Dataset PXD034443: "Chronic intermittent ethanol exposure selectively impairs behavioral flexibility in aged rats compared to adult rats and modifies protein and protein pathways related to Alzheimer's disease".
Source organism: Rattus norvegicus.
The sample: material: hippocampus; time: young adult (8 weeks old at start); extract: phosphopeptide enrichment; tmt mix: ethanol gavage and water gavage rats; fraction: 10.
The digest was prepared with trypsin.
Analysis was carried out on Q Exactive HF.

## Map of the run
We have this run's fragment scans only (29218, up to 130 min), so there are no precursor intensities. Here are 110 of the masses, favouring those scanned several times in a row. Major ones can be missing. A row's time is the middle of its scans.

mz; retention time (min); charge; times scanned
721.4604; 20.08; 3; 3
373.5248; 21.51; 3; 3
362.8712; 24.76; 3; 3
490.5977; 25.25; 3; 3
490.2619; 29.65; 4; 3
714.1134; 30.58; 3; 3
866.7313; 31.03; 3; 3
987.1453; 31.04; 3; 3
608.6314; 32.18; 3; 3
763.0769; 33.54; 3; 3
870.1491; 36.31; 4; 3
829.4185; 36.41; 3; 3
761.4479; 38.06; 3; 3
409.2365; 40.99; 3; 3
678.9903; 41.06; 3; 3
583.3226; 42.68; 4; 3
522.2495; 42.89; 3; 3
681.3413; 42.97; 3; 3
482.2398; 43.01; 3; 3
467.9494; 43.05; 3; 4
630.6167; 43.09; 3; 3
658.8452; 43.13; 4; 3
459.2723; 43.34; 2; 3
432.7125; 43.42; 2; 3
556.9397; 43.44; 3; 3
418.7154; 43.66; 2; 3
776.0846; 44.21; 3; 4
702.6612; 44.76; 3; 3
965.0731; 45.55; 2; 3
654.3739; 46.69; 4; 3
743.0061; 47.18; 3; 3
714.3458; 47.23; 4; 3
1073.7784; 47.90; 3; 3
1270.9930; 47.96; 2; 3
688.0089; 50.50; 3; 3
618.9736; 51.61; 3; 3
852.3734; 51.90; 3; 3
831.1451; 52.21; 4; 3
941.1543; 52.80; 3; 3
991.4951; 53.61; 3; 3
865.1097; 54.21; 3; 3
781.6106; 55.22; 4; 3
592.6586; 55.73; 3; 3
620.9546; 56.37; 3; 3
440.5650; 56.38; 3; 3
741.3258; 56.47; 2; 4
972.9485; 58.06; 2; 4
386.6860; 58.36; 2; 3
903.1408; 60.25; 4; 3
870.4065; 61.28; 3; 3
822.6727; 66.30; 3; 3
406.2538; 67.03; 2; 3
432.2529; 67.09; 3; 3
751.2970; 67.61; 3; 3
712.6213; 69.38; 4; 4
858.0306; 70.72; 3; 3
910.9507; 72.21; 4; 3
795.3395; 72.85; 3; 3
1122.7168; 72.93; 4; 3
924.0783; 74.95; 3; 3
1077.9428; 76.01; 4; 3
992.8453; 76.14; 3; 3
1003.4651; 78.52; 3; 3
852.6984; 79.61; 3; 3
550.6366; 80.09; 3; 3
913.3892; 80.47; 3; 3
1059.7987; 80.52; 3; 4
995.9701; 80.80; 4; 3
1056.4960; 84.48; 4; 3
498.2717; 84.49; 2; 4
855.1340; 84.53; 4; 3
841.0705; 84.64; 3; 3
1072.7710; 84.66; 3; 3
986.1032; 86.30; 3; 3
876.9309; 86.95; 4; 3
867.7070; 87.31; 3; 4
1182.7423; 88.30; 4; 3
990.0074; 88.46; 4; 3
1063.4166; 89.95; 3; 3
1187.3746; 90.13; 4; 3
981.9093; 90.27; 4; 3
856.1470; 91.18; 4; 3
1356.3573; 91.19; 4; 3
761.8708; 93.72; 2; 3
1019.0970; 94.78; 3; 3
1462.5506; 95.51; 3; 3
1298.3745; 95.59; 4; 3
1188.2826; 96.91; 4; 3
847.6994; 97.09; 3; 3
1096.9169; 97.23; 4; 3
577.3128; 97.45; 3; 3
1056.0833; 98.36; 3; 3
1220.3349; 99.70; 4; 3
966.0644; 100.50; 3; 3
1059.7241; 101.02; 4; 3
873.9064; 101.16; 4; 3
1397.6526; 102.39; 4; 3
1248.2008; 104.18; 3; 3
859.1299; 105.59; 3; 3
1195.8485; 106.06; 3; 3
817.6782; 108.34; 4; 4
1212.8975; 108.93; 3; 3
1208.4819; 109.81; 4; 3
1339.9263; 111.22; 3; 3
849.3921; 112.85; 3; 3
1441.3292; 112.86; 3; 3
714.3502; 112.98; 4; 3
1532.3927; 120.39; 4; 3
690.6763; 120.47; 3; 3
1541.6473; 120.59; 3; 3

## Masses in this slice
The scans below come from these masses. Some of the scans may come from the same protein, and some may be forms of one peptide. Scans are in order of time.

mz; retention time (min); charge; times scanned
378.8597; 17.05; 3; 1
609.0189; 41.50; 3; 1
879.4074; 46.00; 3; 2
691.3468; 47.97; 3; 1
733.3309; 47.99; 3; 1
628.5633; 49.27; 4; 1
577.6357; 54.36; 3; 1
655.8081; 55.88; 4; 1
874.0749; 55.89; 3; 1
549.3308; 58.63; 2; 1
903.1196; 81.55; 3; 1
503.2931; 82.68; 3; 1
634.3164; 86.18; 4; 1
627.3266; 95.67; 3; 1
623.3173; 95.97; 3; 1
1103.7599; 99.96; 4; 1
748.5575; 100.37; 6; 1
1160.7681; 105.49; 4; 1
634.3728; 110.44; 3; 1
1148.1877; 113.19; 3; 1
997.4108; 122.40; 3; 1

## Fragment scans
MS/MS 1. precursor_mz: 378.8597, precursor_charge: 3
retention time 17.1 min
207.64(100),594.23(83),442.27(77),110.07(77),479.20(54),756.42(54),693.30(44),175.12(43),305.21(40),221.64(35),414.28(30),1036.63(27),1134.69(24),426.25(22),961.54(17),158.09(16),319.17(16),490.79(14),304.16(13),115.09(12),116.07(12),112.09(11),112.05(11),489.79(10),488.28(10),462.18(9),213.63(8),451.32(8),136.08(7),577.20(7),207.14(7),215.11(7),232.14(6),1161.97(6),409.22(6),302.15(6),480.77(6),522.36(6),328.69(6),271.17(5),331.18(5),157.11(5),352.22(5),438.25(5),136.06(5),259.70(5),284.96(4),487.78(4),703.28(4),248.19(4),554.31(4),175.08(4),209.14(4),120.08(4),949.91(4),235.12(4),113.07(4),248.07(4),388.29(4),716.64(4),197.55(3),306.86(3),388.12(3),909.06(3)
What each peak is:
110.07 Imm-H
112.09 Imm-R-NH3
157.11 y1-H2O+
158.09 y1-NH3+
175.12 y1+
215.11 y2-NH3+
221.64 b1++
232.14 y2+
248.07 int C(+57.02)S
271.17 b2++
302.15 y3-NH3+
305.21 tag ion
319.17 y3+
328.69 b3++
414.28 a1+
442.27 b1+
462.18 y4-NH3+
479.20 y4+
577.20 y5-NH3+
594.23 y5+
693.30 y6+
Candidate sequences:
1. (+304.21)-HVDC(+57.02)SGR, 0.99
Protein: Oligodendrocyte-myelin glycoprotein (Omg, F7EYB9)

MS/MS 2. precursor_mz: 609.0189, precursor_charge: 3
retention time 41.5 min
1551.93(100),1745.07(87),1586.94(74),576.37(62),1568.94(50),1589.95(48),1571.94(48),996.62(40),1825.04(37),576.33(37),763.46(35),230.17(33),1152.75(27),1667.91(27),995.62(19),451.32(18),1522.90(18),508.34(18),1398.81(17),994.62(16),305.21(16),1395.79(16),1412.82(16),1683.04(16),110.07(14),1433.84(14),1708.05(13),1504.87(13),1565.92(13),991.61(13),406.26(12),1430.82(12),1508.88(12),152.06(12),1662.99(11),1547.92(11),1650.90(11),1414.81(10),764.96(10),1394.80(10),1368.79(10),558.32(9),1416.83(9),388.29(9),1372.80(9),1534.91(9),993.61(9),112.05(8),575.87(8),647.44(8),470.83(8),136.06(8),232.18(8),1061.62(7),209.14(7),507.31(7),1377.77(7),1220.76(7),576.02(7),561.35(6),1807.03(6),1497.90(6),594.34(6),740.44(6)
What each peak is:
305.21 tag ion
406.26 b1+
451.32 y1+
470.83 y3++
507.31 b2+
508.34 y2+
576.33 b3-H3PO4+
1220.76 y6-H3PO4+
1825.04 prec+
Candidate sequences:
1. (+304.21)-TTS(+79.97)PNK(+304.21)GK(+304.21), 0.90
Protein: Cold shock domain-containing protein E1 (Csde1, P18395)

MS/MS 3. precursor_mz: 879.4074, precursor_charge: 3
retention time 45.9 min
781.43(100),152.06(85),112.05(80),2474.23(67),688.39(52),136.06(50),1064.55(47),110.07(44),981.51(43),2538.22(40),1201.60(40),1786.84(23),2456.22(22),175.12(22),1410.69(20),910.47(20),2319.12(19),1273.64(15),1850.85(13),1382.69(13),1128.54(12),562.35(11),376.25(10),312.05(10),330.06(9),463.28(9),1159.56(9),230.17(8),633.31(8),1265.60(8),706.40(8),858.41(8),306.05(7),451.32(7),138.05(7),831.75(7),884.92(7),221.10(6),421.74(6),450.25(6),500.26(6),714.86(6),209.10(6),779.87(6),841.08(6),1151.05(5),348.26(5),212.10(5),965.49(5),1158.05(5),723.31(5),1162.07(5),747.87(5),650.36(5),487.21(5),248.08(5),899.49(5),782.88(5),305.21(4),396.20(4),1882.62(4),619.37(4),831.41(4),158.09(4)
What each peak is:
110.07 Imm-H
158.09 y1-NH3+
175.12 y1+
212.10 int PGG
305.21 tag ion
348.26 a1+
376.25 b1+
396.20 y3-NH3+
463.28 b2+
500.26 y4+
562.35 b3+
619.37 b4+
633.31 y11++
688.39 b5-H3PO4+
781.43 y7+
899.49 b8-H3PO4+
910.47 y8+
981.51 y9+
1064.55 y10-CH4SO+
1128.54 y10+
1201.60 y11-CH4SO+
1265.60 y11+
1273.64 b12-H3PO4+
1410.69 b13-H3PO4+
1786.84 y18-CH4SO+
1850.85 y18+
Candidate sequences:
1. (+304.21)-ASVGS(+79.97)PGGSSEAHM(+15.99)AEPALSTHR, 0.99
Protein: Signal-induced proliferation-associated 1 like 3 (Sipa1l3, F1LYG2)

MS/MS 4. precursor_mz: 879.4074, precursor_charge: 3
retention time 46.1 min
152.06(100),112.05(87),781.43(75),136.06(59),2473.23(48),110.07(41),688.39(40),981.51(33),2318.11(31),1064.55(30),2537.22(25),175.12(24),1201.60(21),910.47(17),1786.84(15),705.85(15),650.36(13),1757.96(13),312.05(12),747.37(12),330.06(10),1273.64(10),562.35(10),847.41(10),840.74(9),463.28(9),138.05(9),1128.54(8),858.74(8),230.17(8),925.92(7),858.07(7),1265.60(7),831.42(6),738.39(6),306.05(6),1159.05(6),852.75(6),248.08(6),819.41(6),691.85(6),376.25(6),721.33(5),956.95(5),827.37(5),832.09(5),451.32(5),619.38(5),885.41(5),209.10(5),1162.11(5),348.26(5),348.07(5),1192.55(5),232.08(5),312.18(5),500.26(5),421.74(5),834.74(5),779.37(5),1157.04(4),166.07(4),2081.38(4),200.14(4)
Same precursor as scan 3 and at about the same time. The peaks in common include scan 3's b4+, y1+, y4+, y7+, y8+, y9+, y10+ and y11+.
What each peak is:
110.07 Imm-H
175.12 y1+
312.18 y2+
348.26 a1+
376.25 b1+
463.28 b2+
500.26 y4+
562.35 b3+
619.38 b4+
688.39 b5-H3PO4+
705.85 b13-H3PO4++
779.37 b14-H3PO4++
781.43 y7+
858.07 prec-CH4SO+++
910.47 y8+
925.92 y18++
981.51 y9+
1064.55 y10-CH4SO+
1128.54 y10+
1201.60 y11-CH4SO+
1265.60 y11+
1273.64 b12-H3PO4+
1786.84 y18-CH4SO+
Candidate sequences:
1. (+304.21)-ASVGS(+79.97)PGGSSEAHM(+15.99)AEPALSTHR, 0.99
Protein: Signal-induced proliferation-associated 1 like 3 (Sipa1l3, F1LYG2)

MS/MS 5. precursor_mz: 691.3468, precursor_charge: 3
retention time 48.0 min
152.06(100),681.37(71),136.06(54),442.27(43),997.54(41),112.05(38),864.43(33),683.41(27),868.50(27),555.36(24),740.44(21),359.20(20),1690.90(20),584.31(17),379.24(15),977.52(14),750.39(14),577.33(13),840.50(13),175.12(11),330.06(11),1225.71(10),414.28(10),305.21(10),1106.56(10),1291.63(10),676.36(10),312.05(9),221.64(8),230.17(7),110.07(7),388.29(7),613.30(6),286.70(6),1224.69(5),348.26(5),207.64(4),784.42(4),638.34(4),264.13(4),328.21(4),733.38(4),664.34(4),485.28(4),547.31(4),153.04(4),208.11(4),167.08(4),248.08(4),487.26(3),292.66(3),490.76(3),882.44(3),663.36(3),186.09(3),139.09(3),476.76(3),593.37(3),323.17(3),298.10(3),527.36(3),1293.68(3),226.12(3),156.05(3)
What each peak is:
110.07 Imm-H
175.12 y1+
186.09 int QG
221.64 b1++
226.12 int PQ
292.66 y5++
305.21 tag ion
323.17 int PPQ
359.20 y3+
414.28 a1+
442.27 b1+
487.26 y4+
490.76 b6-NH3++
527.36 a2+
555.36 b2+
584.31 y5+
663.36 y6-H2O+
664.34 y6-NH3+
681.37 y6+
683.41 b3+
740.44 b4+
750.39 y7-H3PO4+
840.50 a5+
864.43 y8-H3PO4+
868.50 b5+
977.52 y9-H3PO4+
997.54 b6+
1106.56 y10-H3PO4+
1291.63 y12-H3PO4+
1293.68 b9-H3PO4+
Candidate sequences:
1. (+304.21)-HLQGQELNS(+79.97)PPQPSR, 0.99
Protein: Kinesin-like protein KIF1B (Kif1b, O88658)

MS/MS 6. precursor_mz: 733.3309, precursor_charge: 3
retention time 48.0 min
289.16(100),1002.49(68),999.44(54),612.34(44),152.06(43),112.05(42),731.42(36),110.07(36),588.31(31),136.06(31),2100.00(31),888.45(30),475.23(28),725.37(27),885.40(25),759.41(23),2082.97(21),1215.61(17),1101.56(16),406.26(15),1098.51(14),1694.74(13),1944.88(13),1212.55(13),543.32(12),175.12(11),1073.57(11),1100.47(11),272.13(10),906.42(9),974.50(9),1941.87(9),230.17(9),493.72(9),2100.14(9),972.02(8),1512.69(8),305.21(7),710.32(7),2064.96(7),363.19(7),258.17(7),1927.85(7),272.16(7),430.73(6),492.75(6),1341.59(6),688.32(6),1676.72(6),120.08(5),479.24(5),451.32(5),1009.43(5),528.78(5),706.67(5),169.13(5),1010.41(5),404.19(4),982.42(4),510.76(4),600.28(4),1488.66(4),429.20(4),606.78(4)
What each peak is:
110.07 Imm-H
120.08 Imm-F
175.12 y1+
272.13 y2-NH3+
272.16 b2++
289.16 y2+
305.21 tag ion
363.19 y6++
404.19 y3+
406.26 b1+
429.20 b4++
475.23 y4+
493.72 b5++
543.32 b2+
588.31 y5+
600.28 b7++
606.78 y10++
612.34 b3-H3PO4+
688.32 b9-H3PO4++
710.32 b3+
725.37 y6+
759.41 b4-H3PO4+
885.40 y7+
888.45 b5-H3PO4+
906.42 b13-H3PO4++
982.42 y8-NH3+
999.44 y8+
1002.49 b6-H3PO4+
1098.51 y9+
1100.47 b6+
1101.56 b7-H3PO4+
1212.55 y10+
1215.61 b8-H3PO4+
1341.59 y11+
1488.66 y12+
1512.69 b10-H3PO4+
1694.74 y14-H3PO4+
Candidate sequences:
1. (+304.21)-THS(+79.97)FENVNC(+57.02)HLADNR, 0.99
Protein: DENN domain containing 4C (Dennd4c, A0ABK0L1E9)

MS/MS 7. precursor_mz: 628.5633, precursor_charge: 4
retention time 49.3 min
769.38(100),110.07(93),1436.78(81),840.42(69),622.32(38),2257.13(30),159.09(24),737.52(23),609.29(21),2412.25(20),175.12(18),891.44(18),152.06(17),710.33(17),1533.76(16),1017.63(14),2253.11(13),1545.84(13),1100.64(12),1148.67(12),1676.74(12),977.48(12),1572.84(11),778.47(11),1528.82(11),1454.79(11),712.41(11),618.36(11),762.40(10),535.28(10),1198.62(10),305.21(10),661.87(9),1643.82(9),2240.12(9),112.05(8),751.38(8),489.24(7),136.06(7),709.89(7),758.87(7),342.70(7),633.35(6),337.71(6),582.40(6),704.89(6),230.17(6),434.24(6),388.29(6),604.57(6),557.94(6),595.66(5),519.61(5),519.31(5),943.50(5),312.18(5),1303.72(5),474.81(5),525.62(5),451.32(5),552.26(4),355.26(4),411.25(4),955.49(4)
What each peak is:
110.07 Imm-H
175.12 y1+
305.21 tag ion
434.24 y4+
474.81 b3++
489.24 y9++
535.28 y5+
557.94 b9+++
618.36 b6-H3PO4++
622.32 y6+
661.87 b7-H3PO4++
737.52 b1+
751.38 y7-H2O+
758.87 b8-H2O++
769.38 y7+
840.42 y8+
977.48 y9+
1017.63 b4-H3PO4+
1148.67 b5-H3PO4+
1436.78 b8-H3PO4+
1676.74 y16-H3PO4+
Candidate sequences:
1. (+304.21)-K(+304.21)PNS(+79.97)MSSNHAFSTSATR, 0.60
2. (+304.21)-K(+304.21)PNSMS(+79.97)SNHAFSTSATR, 0.35
Protein: Neurotensin receptor type 1 (Ntsr1, P20789)

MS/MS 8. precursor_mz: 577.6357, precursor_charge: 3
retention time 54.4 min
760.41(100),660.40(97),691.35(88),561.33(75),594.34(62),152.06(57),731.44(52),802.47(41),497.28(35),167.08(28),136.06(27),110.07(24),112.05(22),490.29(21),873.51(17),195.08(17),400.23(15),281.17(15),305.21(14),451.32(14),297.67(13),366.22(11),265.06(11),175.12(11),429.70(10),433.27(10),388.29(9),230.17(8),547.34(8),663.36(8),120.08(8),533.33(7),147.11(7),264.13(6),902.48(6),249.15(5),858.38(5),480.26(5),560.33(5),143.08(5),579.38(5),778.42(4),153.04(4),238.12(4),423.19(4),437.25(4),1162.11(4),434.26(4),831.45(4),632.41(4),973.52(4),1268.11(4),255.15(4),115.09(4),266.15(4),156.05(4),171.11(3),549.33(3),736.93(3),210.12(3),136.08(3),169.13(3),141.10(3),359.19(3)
What each peak is:
115.09 int AA-CO
143.08 int AA
171.11 int AV
175.12 y1+
249.15 y5++
265.06 int PS(+79.97)
266.15 int PPA
297.67 y6++
305.21 tag ion
400.23 y4+
429.70 y8++
433.27 b1+
480.26 y5-NH3+
490.29 b2+
497.28 y5+
533.33 a3+
561.33 b3+
594.34 y6+
632.41 a4+
660.40 b4+
663.36 y7-H3PO4+
731.44 b5+
760.41 y8-H3PO4+
802.47 b6+
831.45 y9-H3PO4+
858.38 y8+
873.51 b7+
902.48 y10-H3PO4+
973.52 y11-H3PO4+
Candidate sequences:
1. (+304.21)-QGAVAAAPS(+79.97)PPPAGR, 0.99
Protein: Scavenger receptor class F, member 2 (Scarf2, D3ZBQ5)

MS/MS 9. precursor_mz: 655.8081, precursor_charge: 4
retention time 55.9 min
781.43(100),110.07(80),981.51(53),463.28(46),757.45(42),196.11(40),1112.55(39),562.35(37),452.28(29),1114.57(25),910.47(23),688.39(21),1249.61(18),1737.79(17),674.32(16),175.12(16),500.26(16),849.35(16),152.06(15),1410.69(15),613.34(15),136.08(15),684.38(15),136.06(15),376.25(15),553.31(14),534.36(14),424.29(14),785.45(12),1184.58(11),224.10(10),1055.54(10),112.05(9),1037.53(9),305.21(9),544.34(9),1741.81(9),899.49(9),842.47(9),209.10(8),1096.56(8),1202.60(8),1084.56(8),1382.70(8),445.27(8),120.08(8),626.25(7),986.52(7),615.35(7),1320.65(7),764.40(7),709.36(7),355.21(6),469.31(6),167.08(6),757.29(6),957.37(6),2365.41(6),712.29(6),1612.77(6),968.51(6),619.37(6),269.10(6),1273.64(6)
Compared with scan 3, this peptide measures about 16.00 Da lighter. Shared peaks include that scan's b2+, b3+, b4+, y1+, y4+, y7+, y8+ and y9+. Moved by the same mass: that scan's y10+ to 1112.55, y11+ to 1249.61.
What each peak is:
110.07 Imm-H
175.12 y1+
209.10 int AH
269.10 int HM
305.21 tag ion
376.25 b1+
445.27 b2-H2O+
463.28 b2+
500.26 y4+
534.36 a3+
544.34 b3-H2O+
562.35 b3+
613.34 y5+
619.37 b4+
684.38 y6+
688.39 b5-H3PO4+
764.40 y7-NH3+
781.43 y7+
785.45 b6-H3PO4+
842.47 b7-H3PO4+
899.49 b8-H3PO4+
910.47 y8+
981.51 y9+
986.52 b9-H3PO4+
1112.55 y10+
1202.60 b11-H3PO4+
1249.61 y11+
1273.64 b12-H3PO4+
1320.65 y12+
1410.69 b13-H3PO4+
1612.77 b15-H3PO4+
1737.79 y17+
1741.81 b16-H3PO4+
Candidate sequences:
1. (+304.21)-ASVGS(+79.97)PGGSSEAHMAEPALSTHR, 0.99
Protein: Signal-induced proliferation-associated 1 like 3 (Sipa1l3, F1LYG2)

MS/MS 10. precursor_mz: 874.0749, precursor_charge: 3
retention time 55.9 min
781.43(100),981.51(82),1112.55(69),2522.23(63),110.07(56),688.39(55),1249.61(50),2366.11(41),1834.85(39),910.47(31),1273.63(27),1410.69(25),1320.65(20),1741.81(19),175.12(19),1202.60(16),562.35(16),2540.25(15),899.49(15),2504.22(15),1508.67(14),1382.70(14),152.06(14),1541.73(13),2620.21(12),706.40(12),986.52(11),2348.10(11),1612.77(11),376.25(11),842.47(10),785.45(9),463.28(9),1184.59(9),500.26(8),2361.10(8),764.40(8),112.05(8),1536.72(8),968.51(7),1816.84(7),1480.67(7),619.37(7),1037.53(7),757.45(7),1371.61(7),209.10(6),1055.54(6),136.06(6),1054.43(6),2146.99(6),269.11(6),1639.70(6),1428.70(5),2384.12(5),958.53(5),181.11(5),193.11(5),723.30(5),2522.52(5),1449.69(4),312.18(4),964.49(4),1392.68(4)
Same neutral mass as scan 9, at another charge and at about the same time. Recurring here: scan 9's y1+, y4+, y7+, y8+, y9+, y10+, y11+ and y12+.
What each peak is:
110.07 Imm-H
175.12 y1+
181.11 int AH-CO
209.10 int AH
269.11 int HM
312.18 y2+
376.25 b1+
463.28 b2+
500.26 y4+
562.35 b3+
619.37 b4+
688.39 b5-H3PO4+
764.40 y7-NH3+
781.43 y7+
785.45 b6-H3PO4+
842.47 b7-H3PO4+
899.49 b8-H3PO4+
910.47 y8+
964.49 y9-NH3+
981.51 y9+
986.52 b9-H3PO4+
1112.55 y10+
1202.60 b11-H3PO4+
1249.61 y11+
1273.63 b12-H3PO4+
1320.65 y12+
1371.61 b12+
1410.69 b13-H3PO4+
1449.69 y13+
1480.67 a13+
1508.67 b13+
1536.72 y14+
1541.73 b14-H3PO4+
1612.77 b15-H3PO4+
1639.70 b14+
1741.81 b16-H3PO4+
1816.84 y18-H2O+
1834.85 y18+
2146.99 y22-H3PO4+
2620.21 prec+
Candidate sequences:
1. (+304.21)-ASVGS(+79.97)PGGSSEAHMAEPALSTHR, 0.98
Protein: Signal-induced proliferation-associated 1 like 3 (Sipa1l3, F1LYG2)

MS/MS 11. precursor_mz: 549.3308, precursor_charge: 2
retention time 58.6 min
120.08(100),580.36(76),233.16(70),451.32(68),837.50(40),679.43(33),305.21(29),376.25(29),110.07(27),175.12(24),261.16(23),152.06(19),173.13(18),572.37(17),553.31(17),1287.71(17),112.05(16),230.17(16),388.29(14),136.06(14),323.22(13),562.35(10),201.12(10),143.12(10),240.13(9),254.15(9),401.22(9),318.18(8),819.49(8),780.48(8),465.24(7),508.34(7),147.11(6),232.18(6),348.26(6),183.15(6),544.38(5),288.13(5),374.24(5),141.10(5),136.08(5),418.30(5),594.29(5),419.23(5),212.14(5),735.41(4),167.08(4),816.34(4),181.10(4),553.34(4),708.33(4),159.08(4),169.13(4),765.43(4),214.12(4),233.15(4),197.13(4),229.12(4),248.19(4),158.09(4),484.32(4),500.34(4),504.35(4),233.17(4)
What each peak is:
120.08 Imm-F
159.08 int GT
173.13 int TV-CO
201.12 int TV
229.12 int VE
233.16 a2+
261.16 b2+
305.21 tag ion
318.18 b3+
401.22 b4-H2O+
419.23 b4+
451.32 y1+
562.35 y2-H2O+
580.36 y2+
679.43 y3+
780.48 y4+
819.49 y5-H2O+
837.50 y5+
Candidate sequences:
1. FLGTVEK(+304.21), 0.99
Protein: Cold shock domain-containing protein E1 (Csde1, P18395)

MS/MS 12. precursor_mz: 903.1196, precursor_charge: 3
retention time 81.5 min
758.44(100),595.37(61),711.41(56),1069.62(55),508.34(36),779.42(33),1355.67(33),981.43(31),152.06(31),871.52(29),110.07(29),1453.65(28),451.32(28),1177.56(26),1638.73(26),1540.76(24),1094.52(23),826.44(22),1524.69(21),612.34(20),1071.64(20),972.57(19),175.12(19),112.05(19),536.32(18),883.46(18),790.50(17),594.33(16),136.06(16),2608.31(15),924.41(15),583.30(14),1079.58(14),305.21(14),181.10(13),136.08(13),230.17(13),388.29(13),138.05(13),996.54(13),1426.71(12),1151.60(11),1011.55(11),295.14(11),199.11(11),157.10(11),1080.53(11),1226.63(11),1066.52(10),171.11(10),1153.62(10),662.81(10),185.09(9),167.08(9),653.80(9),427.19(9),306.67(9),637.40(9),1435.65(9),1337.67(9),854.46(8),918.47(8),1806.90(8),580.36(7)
What each peak is:
110.07 Imm-H
136.08 Imm-Y
171.11 int GI
181.10 int PT-H2O
199.11 int PT
305.21 tag ion
306.67 b3-H2O++
451.32 y1+
508.34 y2+
595.37 y3+
612.34 b3-H2O+
653.80 b9-H2O++
662.81 b9++
711.41 b4-H2O+
758.44 y4+
826.44 b5-H2O+
871.52 y5+
883.46 b6-H2O+
972.57 y6+
996.54 b7-H2O+
1069.62 y7+
1177.56 b8-H2O+
1226.63 b9-H3PO4+
1355.67 b10-H3PO4+
1426.71 b11-H3PO4+
1435.65 b10-H2O+
1453.65 b10+
1524.69 b11+
1540.76 b12-H3PO4+
1638.73 b12+
1806.90 y13+
Candidate sequences:
1. (+304.21)-THSVN(+0.98)GIT(+79.97)EEANPTIYSGK(+304.21), 0.90
Protein: Cold shock domain-containing protein E1 (Csde1, P18395)

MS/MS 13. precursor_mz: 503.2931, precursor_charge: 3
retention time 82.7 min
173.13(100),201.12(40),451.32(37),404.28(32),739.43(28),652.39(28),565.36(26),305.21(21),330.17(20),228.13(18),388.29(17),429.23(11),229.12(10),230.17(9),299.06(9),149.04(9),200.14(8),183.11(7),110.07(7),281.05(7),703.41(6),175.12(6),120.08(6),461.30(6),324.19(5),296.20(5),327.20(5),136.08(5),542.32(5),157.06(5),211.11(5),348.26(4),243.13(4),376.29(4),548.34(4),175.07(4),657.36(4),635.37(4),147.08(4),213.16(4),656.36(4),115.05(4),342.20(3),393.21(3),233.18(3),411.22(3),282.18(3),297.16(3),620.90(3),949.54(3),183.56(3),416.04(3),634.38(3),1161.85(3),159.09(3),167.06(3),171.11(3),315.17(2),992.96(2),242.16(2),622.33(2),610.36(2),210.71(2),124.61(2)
What each peak is:
147.08 int SS-CO
157.06 int SS-H2O
173.13 a2+
175.07 int SS
183.11 b2-H2O+
200.14 int LN-CO
201.12 b2+
211.11 int EV-H2O
213.16 int VL
228.13 int LN
229.12 int EV
243.13 int LE
297.16 int NLS-H2O
305.21 tag ion
315.17 int NLS
324.19 int LEV-H2O
327.20 int VLN
330.17 b3+
342.20 int LEV
411.22 b4-H2O+
429.23 b4+
451.32 y1+
542.32 b5+
548.34 y2-NH3+
565.36 y2+
634.38 y3-H2O+
635.37 y3-NH3+
652.39 y3+
656.36 b6+
739.43 y4+
Candidate sequences:
1. SLEVLNLSSNK(+304.21), 0.99
Protein: Oligodendrocyte-myelin glycoprotein (Omg, F7EYB9)

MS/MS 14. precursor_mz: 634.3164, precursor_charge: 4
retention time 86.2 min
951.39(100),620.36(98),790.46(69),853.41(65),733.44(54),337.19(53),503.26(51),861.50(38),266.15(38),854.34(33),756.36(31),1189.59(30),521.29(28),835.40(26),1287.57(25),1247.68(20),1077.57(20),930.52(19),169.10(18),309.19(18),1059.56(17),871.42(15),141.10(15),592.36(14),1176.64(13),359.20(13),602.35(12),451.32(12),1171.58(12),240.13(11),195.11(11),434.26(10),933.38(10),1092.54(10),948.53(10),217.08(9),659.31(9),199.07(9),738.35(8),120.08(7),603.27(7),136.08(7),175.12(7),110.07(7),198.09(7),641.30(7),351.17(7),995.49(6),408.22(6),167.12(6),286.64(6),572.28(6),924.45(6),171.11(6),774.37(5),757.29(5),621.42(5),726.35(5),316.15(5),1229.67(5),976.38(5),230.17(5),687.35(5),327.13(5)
What each peak is:
141.10 int AP-CO
167.12 int PP-CO
169.10 int AP
171.11 int IG
175.12 y1+
195.11 int PP
199.07 int SE-H2O
217.08 int SE
240.13 int PAA
266.15 int APP
286.64 y6-H3PO4++
316.15 int SEV
337.19 int APPA
434.26 b1+
503.26 y5+
521.29 b2+
572.28 y6-H3PO4+
592.36 a3+
602.35 b3-H2O+
620.36 b3+
659.31 y7-H3PO4+
733.44 b4+
756.36 y8-H3PO4+
757.29 y7+
790.46 b5+
853.41 y9-H3PO4+
854.34 y8+
861.50 b6+
924.45 y10-H3PO4+
930.52 b7-H2O+
933.38 y9-H2O+
948.53 b7+
951.39 y9+
995.49 y11-H3PO4+
1059.56 b8-H2O+
1077.57 b8+
1092.54 y12-H3PO4+
1176.64 b9+
1189.59 y13-H3PO4+
1229.67 b10-H2O+
1247.68 b10+
1287.57 y13+
Candidate sequences:
1. (+304.21)-ESVIGASEVAPPAAPPSS(+79.97)PGSSR, 0.98
Protein: MutL homolog 1 (Mlh1, F1LSD8)

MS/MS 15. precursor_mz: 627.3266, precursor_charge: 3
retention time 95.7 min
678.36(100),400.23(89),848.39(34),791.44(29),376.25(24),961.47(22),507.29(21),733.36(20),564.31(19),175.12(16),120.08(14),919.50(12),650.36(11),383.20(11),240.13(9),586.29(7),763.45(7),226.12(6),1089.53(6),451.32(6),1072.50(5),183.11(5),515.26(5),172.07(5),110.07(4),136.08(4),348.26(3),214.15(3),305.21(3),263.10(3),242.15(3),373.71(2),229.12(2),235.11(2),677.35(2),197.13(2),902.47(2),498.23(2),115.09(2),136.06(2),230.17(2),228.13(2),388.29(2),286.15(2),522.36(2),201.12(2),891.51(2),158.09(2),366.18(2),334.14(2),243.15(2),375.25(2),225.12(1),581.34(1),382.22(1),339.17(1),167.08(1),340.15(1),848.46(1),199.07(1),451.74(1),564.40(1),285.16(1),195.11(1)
What each peak is:
120.08 Imm-F
158.09 y1-NH3+
172.07 int GN
175.12 y1+
201.12 int ID-CO
214.15 int LQ-CO
226.12 int PQ
228.13 int NL
229.12 int ID
235.11 int DF-CO
242.15 int LQ
263.10 int DF
285.16 int GNL
286.15 y2-NH3+
305.21 tag ion
334.14 int DFA
348.26 a1+
376.25 b1+
382.22 y3-H2O+
383.20 y3-NH3+
400.23 y3+
498.23 y4-NH3+
507.29 b2+
515.26 y4+
564.31 b3+
586.29 y5+
650.36 a4+
678.36 b4+
733.36 y6+
763.45 a5+
791.44 b5+
848.39 y7+
891.51 a6+
902.47 b6-NH3+
919.50 b6+
961.47 y8+
1072.50 y9-NH3+
1089.53 y9+
Candidate sequences:
1. (+304.21)-AMGNLQIDFADPQR, 0.99
Protein: Guanine nucleotide-binding protein G(i) subunit alpha-2 (Gnai2, P04897)

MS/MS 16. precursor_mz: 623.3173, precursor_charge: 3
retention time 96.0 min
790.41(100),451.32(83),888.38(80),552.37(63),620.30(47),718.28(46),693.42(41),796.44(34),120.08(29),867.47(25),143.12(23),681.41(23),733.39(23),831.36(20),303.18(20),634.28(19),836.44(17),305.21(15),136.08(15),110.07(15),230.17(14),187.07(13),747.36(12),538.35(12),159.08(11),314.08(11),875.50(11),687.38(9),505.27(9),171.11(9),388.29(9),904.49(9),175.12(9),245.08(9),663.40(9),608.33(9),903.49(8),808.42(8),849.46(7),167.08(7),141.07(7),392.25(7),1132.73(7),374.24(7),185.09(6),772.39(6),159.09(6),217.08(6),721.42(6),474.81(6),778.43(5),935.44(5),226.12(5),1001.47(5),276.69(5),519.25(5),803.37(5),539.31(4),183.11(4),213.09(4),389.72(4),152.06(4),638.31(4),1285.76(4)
What each peak is:
143.12 int LG-CO
159.08 int AD-CO
171.11 int LG
187.07 int AD
217.08 int DE-CO
245.08 int DE
276.69 y2++
305.21 tag ion
389.72 y4-H2O++
451.32 y1+
505.27 b2-H3PO4+
552.37 y2+
620.30 b3-H3PO4+
663.40 y3-H2O+
681.41 y3+
718.28 b3+
733.39 b4-H3PO4+
778.43 y4-H2O+
790.41 b5-H3PO4+
796.44 y4+
803.37 a4+
831.36 b4+
849.46 y5-H2O+
867.47 y5+
888.38 b5+
903.49 b6-H3PO4+
904.49 b6-H3PO4+ iso1
1001.47 b6+
Candidate sequences:
1. (+304.21)-S(+79.97)MDLGIADETK(+304.21), 0.99
Protein: Partitioning defective 3 homolog (Pard3, Q9Z340)

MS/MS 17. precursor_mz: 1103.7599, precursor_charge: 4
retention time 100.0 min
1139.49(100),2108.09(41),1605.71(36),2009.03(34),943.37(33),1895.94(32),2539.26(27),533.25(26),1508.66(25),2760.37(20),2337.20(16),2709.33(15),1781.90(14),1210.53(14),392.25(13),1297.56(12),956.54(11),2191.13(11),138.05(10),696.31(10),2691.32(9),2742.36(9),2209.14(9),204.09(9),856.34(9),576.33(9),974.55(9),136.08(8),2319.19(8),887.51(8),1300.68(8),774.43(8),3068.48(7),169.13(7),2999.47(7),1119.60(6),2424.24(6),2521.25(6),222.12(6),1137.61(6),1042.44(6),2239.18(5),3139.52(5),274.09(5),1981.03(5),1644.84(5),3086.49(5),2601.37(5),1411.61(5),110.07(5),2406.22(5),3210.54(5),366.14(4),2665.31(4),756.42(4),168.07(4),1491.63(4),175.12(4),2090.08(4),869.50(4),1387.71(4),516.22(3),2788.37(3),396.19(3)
What each peak is:
110.07 Imm-H
136.08 Imm-Y
175.12 y1+
392.25 b1+
396.19 int PPNS
516.22 y4-NH3+
533.25 y4+
576.33 b3+
696.31 y5+
756.42 b5-H2O+
774.43 b5+
856.34 y6+
869.50 b6-H2O+
887.51 b6+
943.37 y7+
956.54 b7-H2O+
974.55 b7+
1042.44 y8+
1119.60 b8-H2O+
1137.61 b8+
1139.49 y9+
1210.53 y10+
1297.56 y11+
1300.68 b9+
1387.71 b10+
1411.61 y12+
1491.63 y13-NH3+
1508.66 y13+
1605.71 y14+
1644.84 b13+
1781.90 b14+
1895.94 b15+
1981.03 a16+
2009.03 b16+
2090.08 b17-H2O+
2108.09 b17+
2191.13 b18-H2O+
2209.14 b18+
2319.19 b19-H2O+
2337.20 b19+
2406.22 b20-H2O+
2424.24 b20+
2521.25 b21-H2O+
2539.26 b21+
2709.33 b23-H3PO4+
Candidate sequences:
1. (+304.21)-SPSPTLSYYSSGLHNIVTQSDTS(+79.97)PPNSAPVSC(+57.02)YPC(+57.02)TR, 0.75
2. (+304.21)-SPSPTLSYYSSGLHNIVTQS(+79.97)DTSPPNSAPVSC(+57.02)YPC(+57.02)TR, 0.20
Protein: GRB2 associated regulator of MAPK1 subtype 1 (Garem1, A0A8I6AHF4)

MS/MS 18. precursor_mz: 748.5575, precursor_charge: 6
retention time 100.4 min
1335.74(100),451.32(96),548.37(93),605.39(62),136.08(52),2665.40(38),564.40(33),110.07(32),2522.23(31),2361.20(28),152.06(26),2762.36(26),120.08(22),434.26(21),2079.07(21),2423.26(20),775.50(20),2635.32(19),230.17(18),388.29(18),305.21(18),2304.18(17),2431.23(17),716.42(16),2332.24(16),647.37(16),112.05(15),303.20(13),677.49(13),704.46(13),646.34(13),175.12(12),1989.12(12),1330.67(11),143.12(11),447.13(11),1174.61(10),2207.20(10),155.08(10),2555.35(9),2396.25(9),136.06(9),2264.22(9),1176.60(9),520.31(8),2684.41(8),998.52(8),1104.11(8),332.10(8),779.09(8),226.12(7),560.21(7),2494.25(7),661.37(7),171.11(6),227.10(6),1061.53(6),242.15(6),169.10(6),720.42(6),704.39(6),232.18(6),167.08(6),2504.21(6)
What each peak is:
136.08 Imm-Y
143.12 int GI-CO
155.08 int GP
169.10 int PA
171.11 int GI
226.12 int PQ
242.15 int LQ
303.20 y3++
305.21 tag ion
332.10 int C(+57.02)NG
434.26 b1+
447.13 int DC(+57.02)NG
451.32 y1+
548.37 y2+
605.39 y3+
646.34 b3+
704.46 y4+
775.50 y5+
1104.11 b15-H3PO4++
1335.74 b7-H3PO4+
2207.20 b15-H3PO4+
2264.22 b16-H3PO4+
2494.25 a17+
2504.21 b17-H2O+
2522.23 b17+
2635.32 b18+
2665.40 b19-H3PO4+
Candidate sequences:
1. (+304.21)-EPDSSK(+304.21)T(+79.97)PPQRPAPQGC(+57.02)LQYILDC(+57.02)NGIAVGPK(+304.21), 0.35
2. (+304.21)-EPDS(+79.97)SK(+304.21)TPPQRPAPQGC(+57.02)LQYILDC(+57.02)NGIAVGPK(+304.21), 0.30
3. (+304.21)-EPDSS(+79.97)K(+304.21)TPPQRPAPQGC(+57.02)LQYILDC(+57.02)NGIAVGPK(+304.21), 0.20
Protein: Synapsin-2 (Syn2, A6IKY0)

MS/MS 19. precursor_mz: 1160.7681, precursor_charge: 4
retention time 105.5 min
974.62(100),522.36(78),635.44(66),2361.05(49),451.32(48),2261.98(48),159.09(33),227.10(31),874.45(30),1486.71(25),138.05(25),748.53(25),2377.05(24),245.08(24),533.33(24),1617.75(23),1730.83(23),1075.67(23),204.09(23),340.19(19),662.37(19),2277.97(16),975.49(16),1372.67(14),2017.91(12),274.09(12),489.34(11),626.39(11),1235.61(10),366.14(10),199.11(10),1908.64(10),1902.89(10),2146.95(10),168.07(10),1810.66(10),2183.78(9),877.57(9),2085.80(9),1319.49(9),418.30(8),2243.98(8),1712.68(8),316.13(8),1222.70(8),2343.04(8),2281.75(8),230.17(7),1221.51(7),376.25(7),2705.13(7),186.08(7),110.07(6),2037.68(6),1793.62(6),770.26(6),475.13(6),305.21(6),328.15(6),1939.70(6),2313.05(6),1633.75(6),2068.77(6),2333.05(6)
What each peak is:
110.07 Imm-H
199.11 int TP
227.10 int EP
245.08 int DE
305.21 tag ion
328.15 int TPE
340.19 int PEI
418.30 b1+
451.32 y1+
475.13 int DDED
522.36 y2+
533.33 b2+
635.44 y3+
662.37 b3+
748.53 y4+
874.45 b5+
877.57 y5+
974.62 y6+
975.49 b6+
1075.67 y7+
1222.70 y8+
1235.61 b8+
1372.67 b9+
1486.71 b10+
1617.75 b11+
1730.83 b12+
1902.89 b14+
2017.91 b15+
2146.95 b16+
2243.98 b17-H2O+
2261.98 b17+
2333.05 a18+
2343.04 b18-H2O+
2361.05 b18+
2705.13 b21-H3PO4+
Candidate sequences:
1. (+304.21)-IDEPDTPYHNMIGDDEDVC(+57.02)S(+79.97)DSEGNEVM(+15.99)TPEILAK(+304.21), 0.60
2. (+304.21)-IDEPDTPYHNMIGDDEDVC(+57.02)SDS(+79.97)EGNEVM(+15.99)TPEILAK(+304.21), 0.35
Protein: Protein phosphatase inhibitor 2 (Ppp1r2, P50411)

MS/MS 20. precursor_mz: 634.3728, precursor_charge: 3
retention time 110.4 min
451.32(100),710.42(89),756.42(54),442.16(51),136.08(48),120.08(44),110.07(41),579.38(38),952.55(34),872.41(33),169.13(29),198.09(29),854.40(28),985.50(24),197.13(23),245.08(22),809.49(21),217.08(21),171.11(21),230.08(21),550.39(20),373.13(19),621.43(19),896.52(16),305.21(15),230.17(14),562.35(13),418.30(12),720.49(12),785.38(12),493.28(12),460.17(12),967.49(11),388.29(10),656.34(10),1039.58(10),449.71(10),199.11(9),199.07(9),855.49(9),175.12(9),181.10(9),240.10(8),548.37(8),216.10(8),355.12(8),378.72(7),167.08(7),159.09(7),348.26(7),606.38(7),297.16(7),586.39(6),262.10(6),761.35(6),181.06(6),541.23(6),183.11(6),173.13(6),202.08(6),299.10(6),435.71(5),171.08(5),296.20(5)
What each peak is:
136.08 Imm-Y
296.20 int PVV
305.21 tag ion
451.32 y1+
493.28 b2+
550.39 y2+
621.43 y3+
656.34 b3+
720.49 y4+
785.38 b4+
854.40 b5-H2O+
872.41 b5+
967.49 b6-H2O+
985.50 b6+
Candidate sequences:
1. (+304.21)-GMYESLPVVAVK(+304.21), 0.99
Protein: Alpha-1-inhibitor 3 (A1i3, P14046)

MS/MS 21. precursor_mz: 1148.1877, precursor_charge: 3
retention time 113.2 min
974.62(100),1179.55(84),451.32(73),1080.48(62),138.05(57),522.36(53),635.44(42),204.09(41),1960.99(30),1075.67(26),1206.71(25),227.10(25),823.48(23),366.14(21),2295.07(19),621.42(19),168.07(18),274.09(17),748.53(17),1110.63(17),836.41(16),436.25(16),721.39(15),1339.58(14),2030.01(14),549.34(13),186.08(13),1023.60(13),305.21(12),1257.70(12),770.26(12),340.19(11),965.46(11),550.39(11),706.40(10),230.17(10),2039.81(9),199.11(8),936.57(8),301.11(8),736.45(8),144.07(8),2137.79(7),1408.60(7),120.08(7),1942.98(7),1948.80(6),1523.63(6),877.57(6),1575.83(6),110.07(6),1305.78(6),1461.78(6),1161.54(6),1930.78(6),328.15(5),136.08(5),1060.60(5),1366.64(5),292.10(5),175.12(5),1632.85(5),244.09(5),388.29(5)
What each peak is:
199.11 int TP
227.10 int PE
244.09 int NE
301.11 int EGN
305.21 tag ion
328.15 int TPE
340.19 int PEI
436.25 b1+
451.32 y1+
522.36 y2+
549.34 b2+
635.44 y3+
721.39 b4+
748.53 y4+
836.41 b5+
877.57 y5+
965.46 b6+
974.62 y6+
1075.67 y7+
1080.48 b7+
1161.54 b8-H2O+
1179.55 b8+
1206.71 y8+
1305.78 y9+
1339.58 b9+
1408.60 b10-H3PO4+
1523.63 b11-H3PO4+
2039.81 b16-H3PO4+
2137.79 b16+
Candidate sequences:
1. (+304.21)-MIGDDEDVC(+57.02)S(+79.97)DSEGNEVMTPEILAK(+304.21), 0.55
2. (+304.21)-MIGDDEDVC(+57.02)SDS(+79.97)EGNEVMTPEILAK(+304.21), 0.45
Protein: Protein phosphatase inhibitor 2 (Ppp1r2, P50411)

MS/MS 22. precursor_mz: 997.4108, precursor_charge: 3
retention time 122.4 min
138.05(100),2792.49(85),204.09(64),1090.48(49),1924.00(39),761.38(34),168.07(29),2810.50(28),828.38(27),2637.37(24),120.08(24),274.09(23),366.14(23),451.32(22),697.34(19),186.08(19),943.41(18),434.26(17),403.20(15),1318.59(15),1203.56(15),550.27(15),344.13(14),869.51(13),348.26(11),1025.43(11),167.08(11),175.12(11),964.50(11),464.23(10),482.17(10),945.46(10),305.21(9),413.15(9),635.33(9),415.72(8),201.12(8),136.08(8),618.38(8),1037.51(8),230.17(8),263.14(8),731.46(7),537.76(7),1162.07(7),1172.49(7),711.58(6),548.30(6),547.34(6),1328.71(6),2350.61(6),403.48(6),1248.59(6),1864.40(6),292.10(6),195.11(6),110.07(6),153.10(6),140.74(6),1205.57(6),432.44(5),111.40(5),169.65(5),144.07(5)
What each peak is:
120.08 Imm-F
175.12 y1+
305.21 tag ion
344.13 int PMD
403.20 y5+
434.26 b1+
548.30 b3+
550.27 y6+
635.33 b4+
697.34 y7+
761.38 b6-H3PO4+
828.38 y8+
943.41 y9+
945.46 b8-H3PO4+
1025.43 b8-H2O+
1090.48 y10+
1172.49 b9-H2O+
1203.56 y11+
1318.59 y12+
Candidate sequences:
1. (+304.21)-EGGSGS(+79.97)PSFSS(+79.97)PMDIFDMFFGGGGR, 0.75
2. (+304.21)-EGGSGS(+79.97)PSFS(+79.97)SPMDIFDMFFGGGGR, 0.15
Protein: DnaJ (Hsp40) homolog, subfamily A, member 4 (Dnaja4, Q4QR73)

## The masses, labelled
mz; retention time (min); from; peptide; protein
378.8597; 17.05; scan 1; (+304.21)-HVDC(+57.02)SGR; Omg
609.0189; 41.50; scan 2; (+304.21)-TTS(+79.97)PNK(+304.21)GK(+304.21); Csde1
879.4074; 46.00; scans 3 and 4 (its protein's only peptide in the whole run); (+304.21)-ASVGS(+79.97)PGGSSEAHM(+15.99)AEPALSTHR; Sipa1l3 (rests on one peptide)
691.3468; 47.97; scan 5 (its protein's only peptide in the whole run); (+304.21)-HLQGQELNS(+79.97)PPQPSR; Kif1b (rests on one peptide)
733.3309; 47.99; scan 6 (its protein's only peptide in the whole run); (+304.21)-THS(+79.97)FENVNC(+57.02)HLADNR; Dennd4c (rests on one peptide)
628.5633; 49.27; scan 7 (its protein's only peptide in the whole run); (+304.21)-K(+304.21)PNS(+79.97)MSSNHAFSTSATR (site uncertain); Ntsr1 (rests on one peptide)
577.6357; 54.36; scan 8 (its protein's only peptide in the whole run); (+304.21)-QGAVAAAPS(+79.97)PPPAGR; Scarf2 (rests on one peptide)
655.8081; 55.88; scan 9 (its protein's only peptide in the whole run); (+304.21)-ASVGS(+79.97)PGGSSEAHMAEPALSTHR; Sipa1l3 (rests on one peptide)
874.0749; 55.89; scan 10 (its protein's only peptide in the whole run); (+304.21)-ASVGS(+79.97)PGGSSEAHMAEPALSTHR; Sipa1l3 (rests on one peptide)
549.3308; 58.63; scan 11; FLGTVEK(+304.21); Csde1
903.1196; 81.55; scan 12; (+304.21)-THSVN(+0.98)GIT(+79.97)EEANPTIYSGK(+304.21); Csde1
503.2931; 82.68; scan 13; SLEVLNLSSNK(+304.21); Omg
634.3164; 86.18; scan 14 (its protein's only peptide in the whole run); (+304.21)-ESVIGASEVAPPAAPPSS(+79.97)PGSSR; Mlh1 (rests on one peptide)
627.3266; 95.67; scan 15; (+304.21)-AMGNLQIDFADPQR; Gnai2
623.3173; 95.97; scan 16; (+304.21)-S(+79.97)MDLGIADETK(+304.21); Pard3
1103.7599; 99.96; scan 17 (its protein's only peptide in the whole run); (+304.21)-SPSPTLSYYSSGLHNIVTQSDTS(+79.97)PPNSAPVSC(+57.02)YPC(+57.02)TR (site uncertain); Garem1 (rests on one peptide)
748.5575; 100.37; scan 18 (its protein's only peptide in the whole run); (+304.21)-EPDSSK(+304.21)T(+79.97)PPQRPAPQGC(+57.02)LQYILDC(+57.02)NGIAVGPK(+304.21) (site uncertain); Syn2 (rests on one peptide)
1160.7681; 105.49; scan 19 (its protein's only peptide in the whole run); (+304.21)-IDEPDTPYHNMIGDDEDVC(+57.02)S(+79.97)DSEGNEVM(+15.99)TPEILAK(+304.21) (site uncertain); Ppp1r2 (rests on one peptide)
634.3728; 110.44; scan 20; (+304.21)-GMYESLPVVAVK(+304.21); A1i3
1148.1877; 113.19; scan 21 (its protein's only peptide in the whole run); (+304.21)-MIGDDEDVC(+57.02)S(+79.97)DSEGNEVMTPEILAK(+304.21) (site uncertain); Ppp1r2 (rests on one peptide)
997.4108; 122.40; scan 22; (+304.21)-EGGSGS(+79.97)PSFSS(+79.97)PMDIFDMFFGGGGR (site uncertain); Dnaja4

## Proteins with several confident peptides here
- Scans 1 and 13: 2 peptides of Oligodendrocyte-myelin glycoprotein (Omg, F7EYB9). These scans cover residues 41-47 and 150-160 of its 443 residues.
- Scans 2, 11 and 12: 3 peptides of Cold shock domain-containing protein E1 (Csde1, P18395). These scans cover residues 428-434, 443-450 and 582-600 of its 798 residues.
- Scans 19 and 21: 2 peptides of Protein phosphatase inhibitor 2 (Ppp1r2, P50411). These scans cover residues 68-102 of its 205 residues.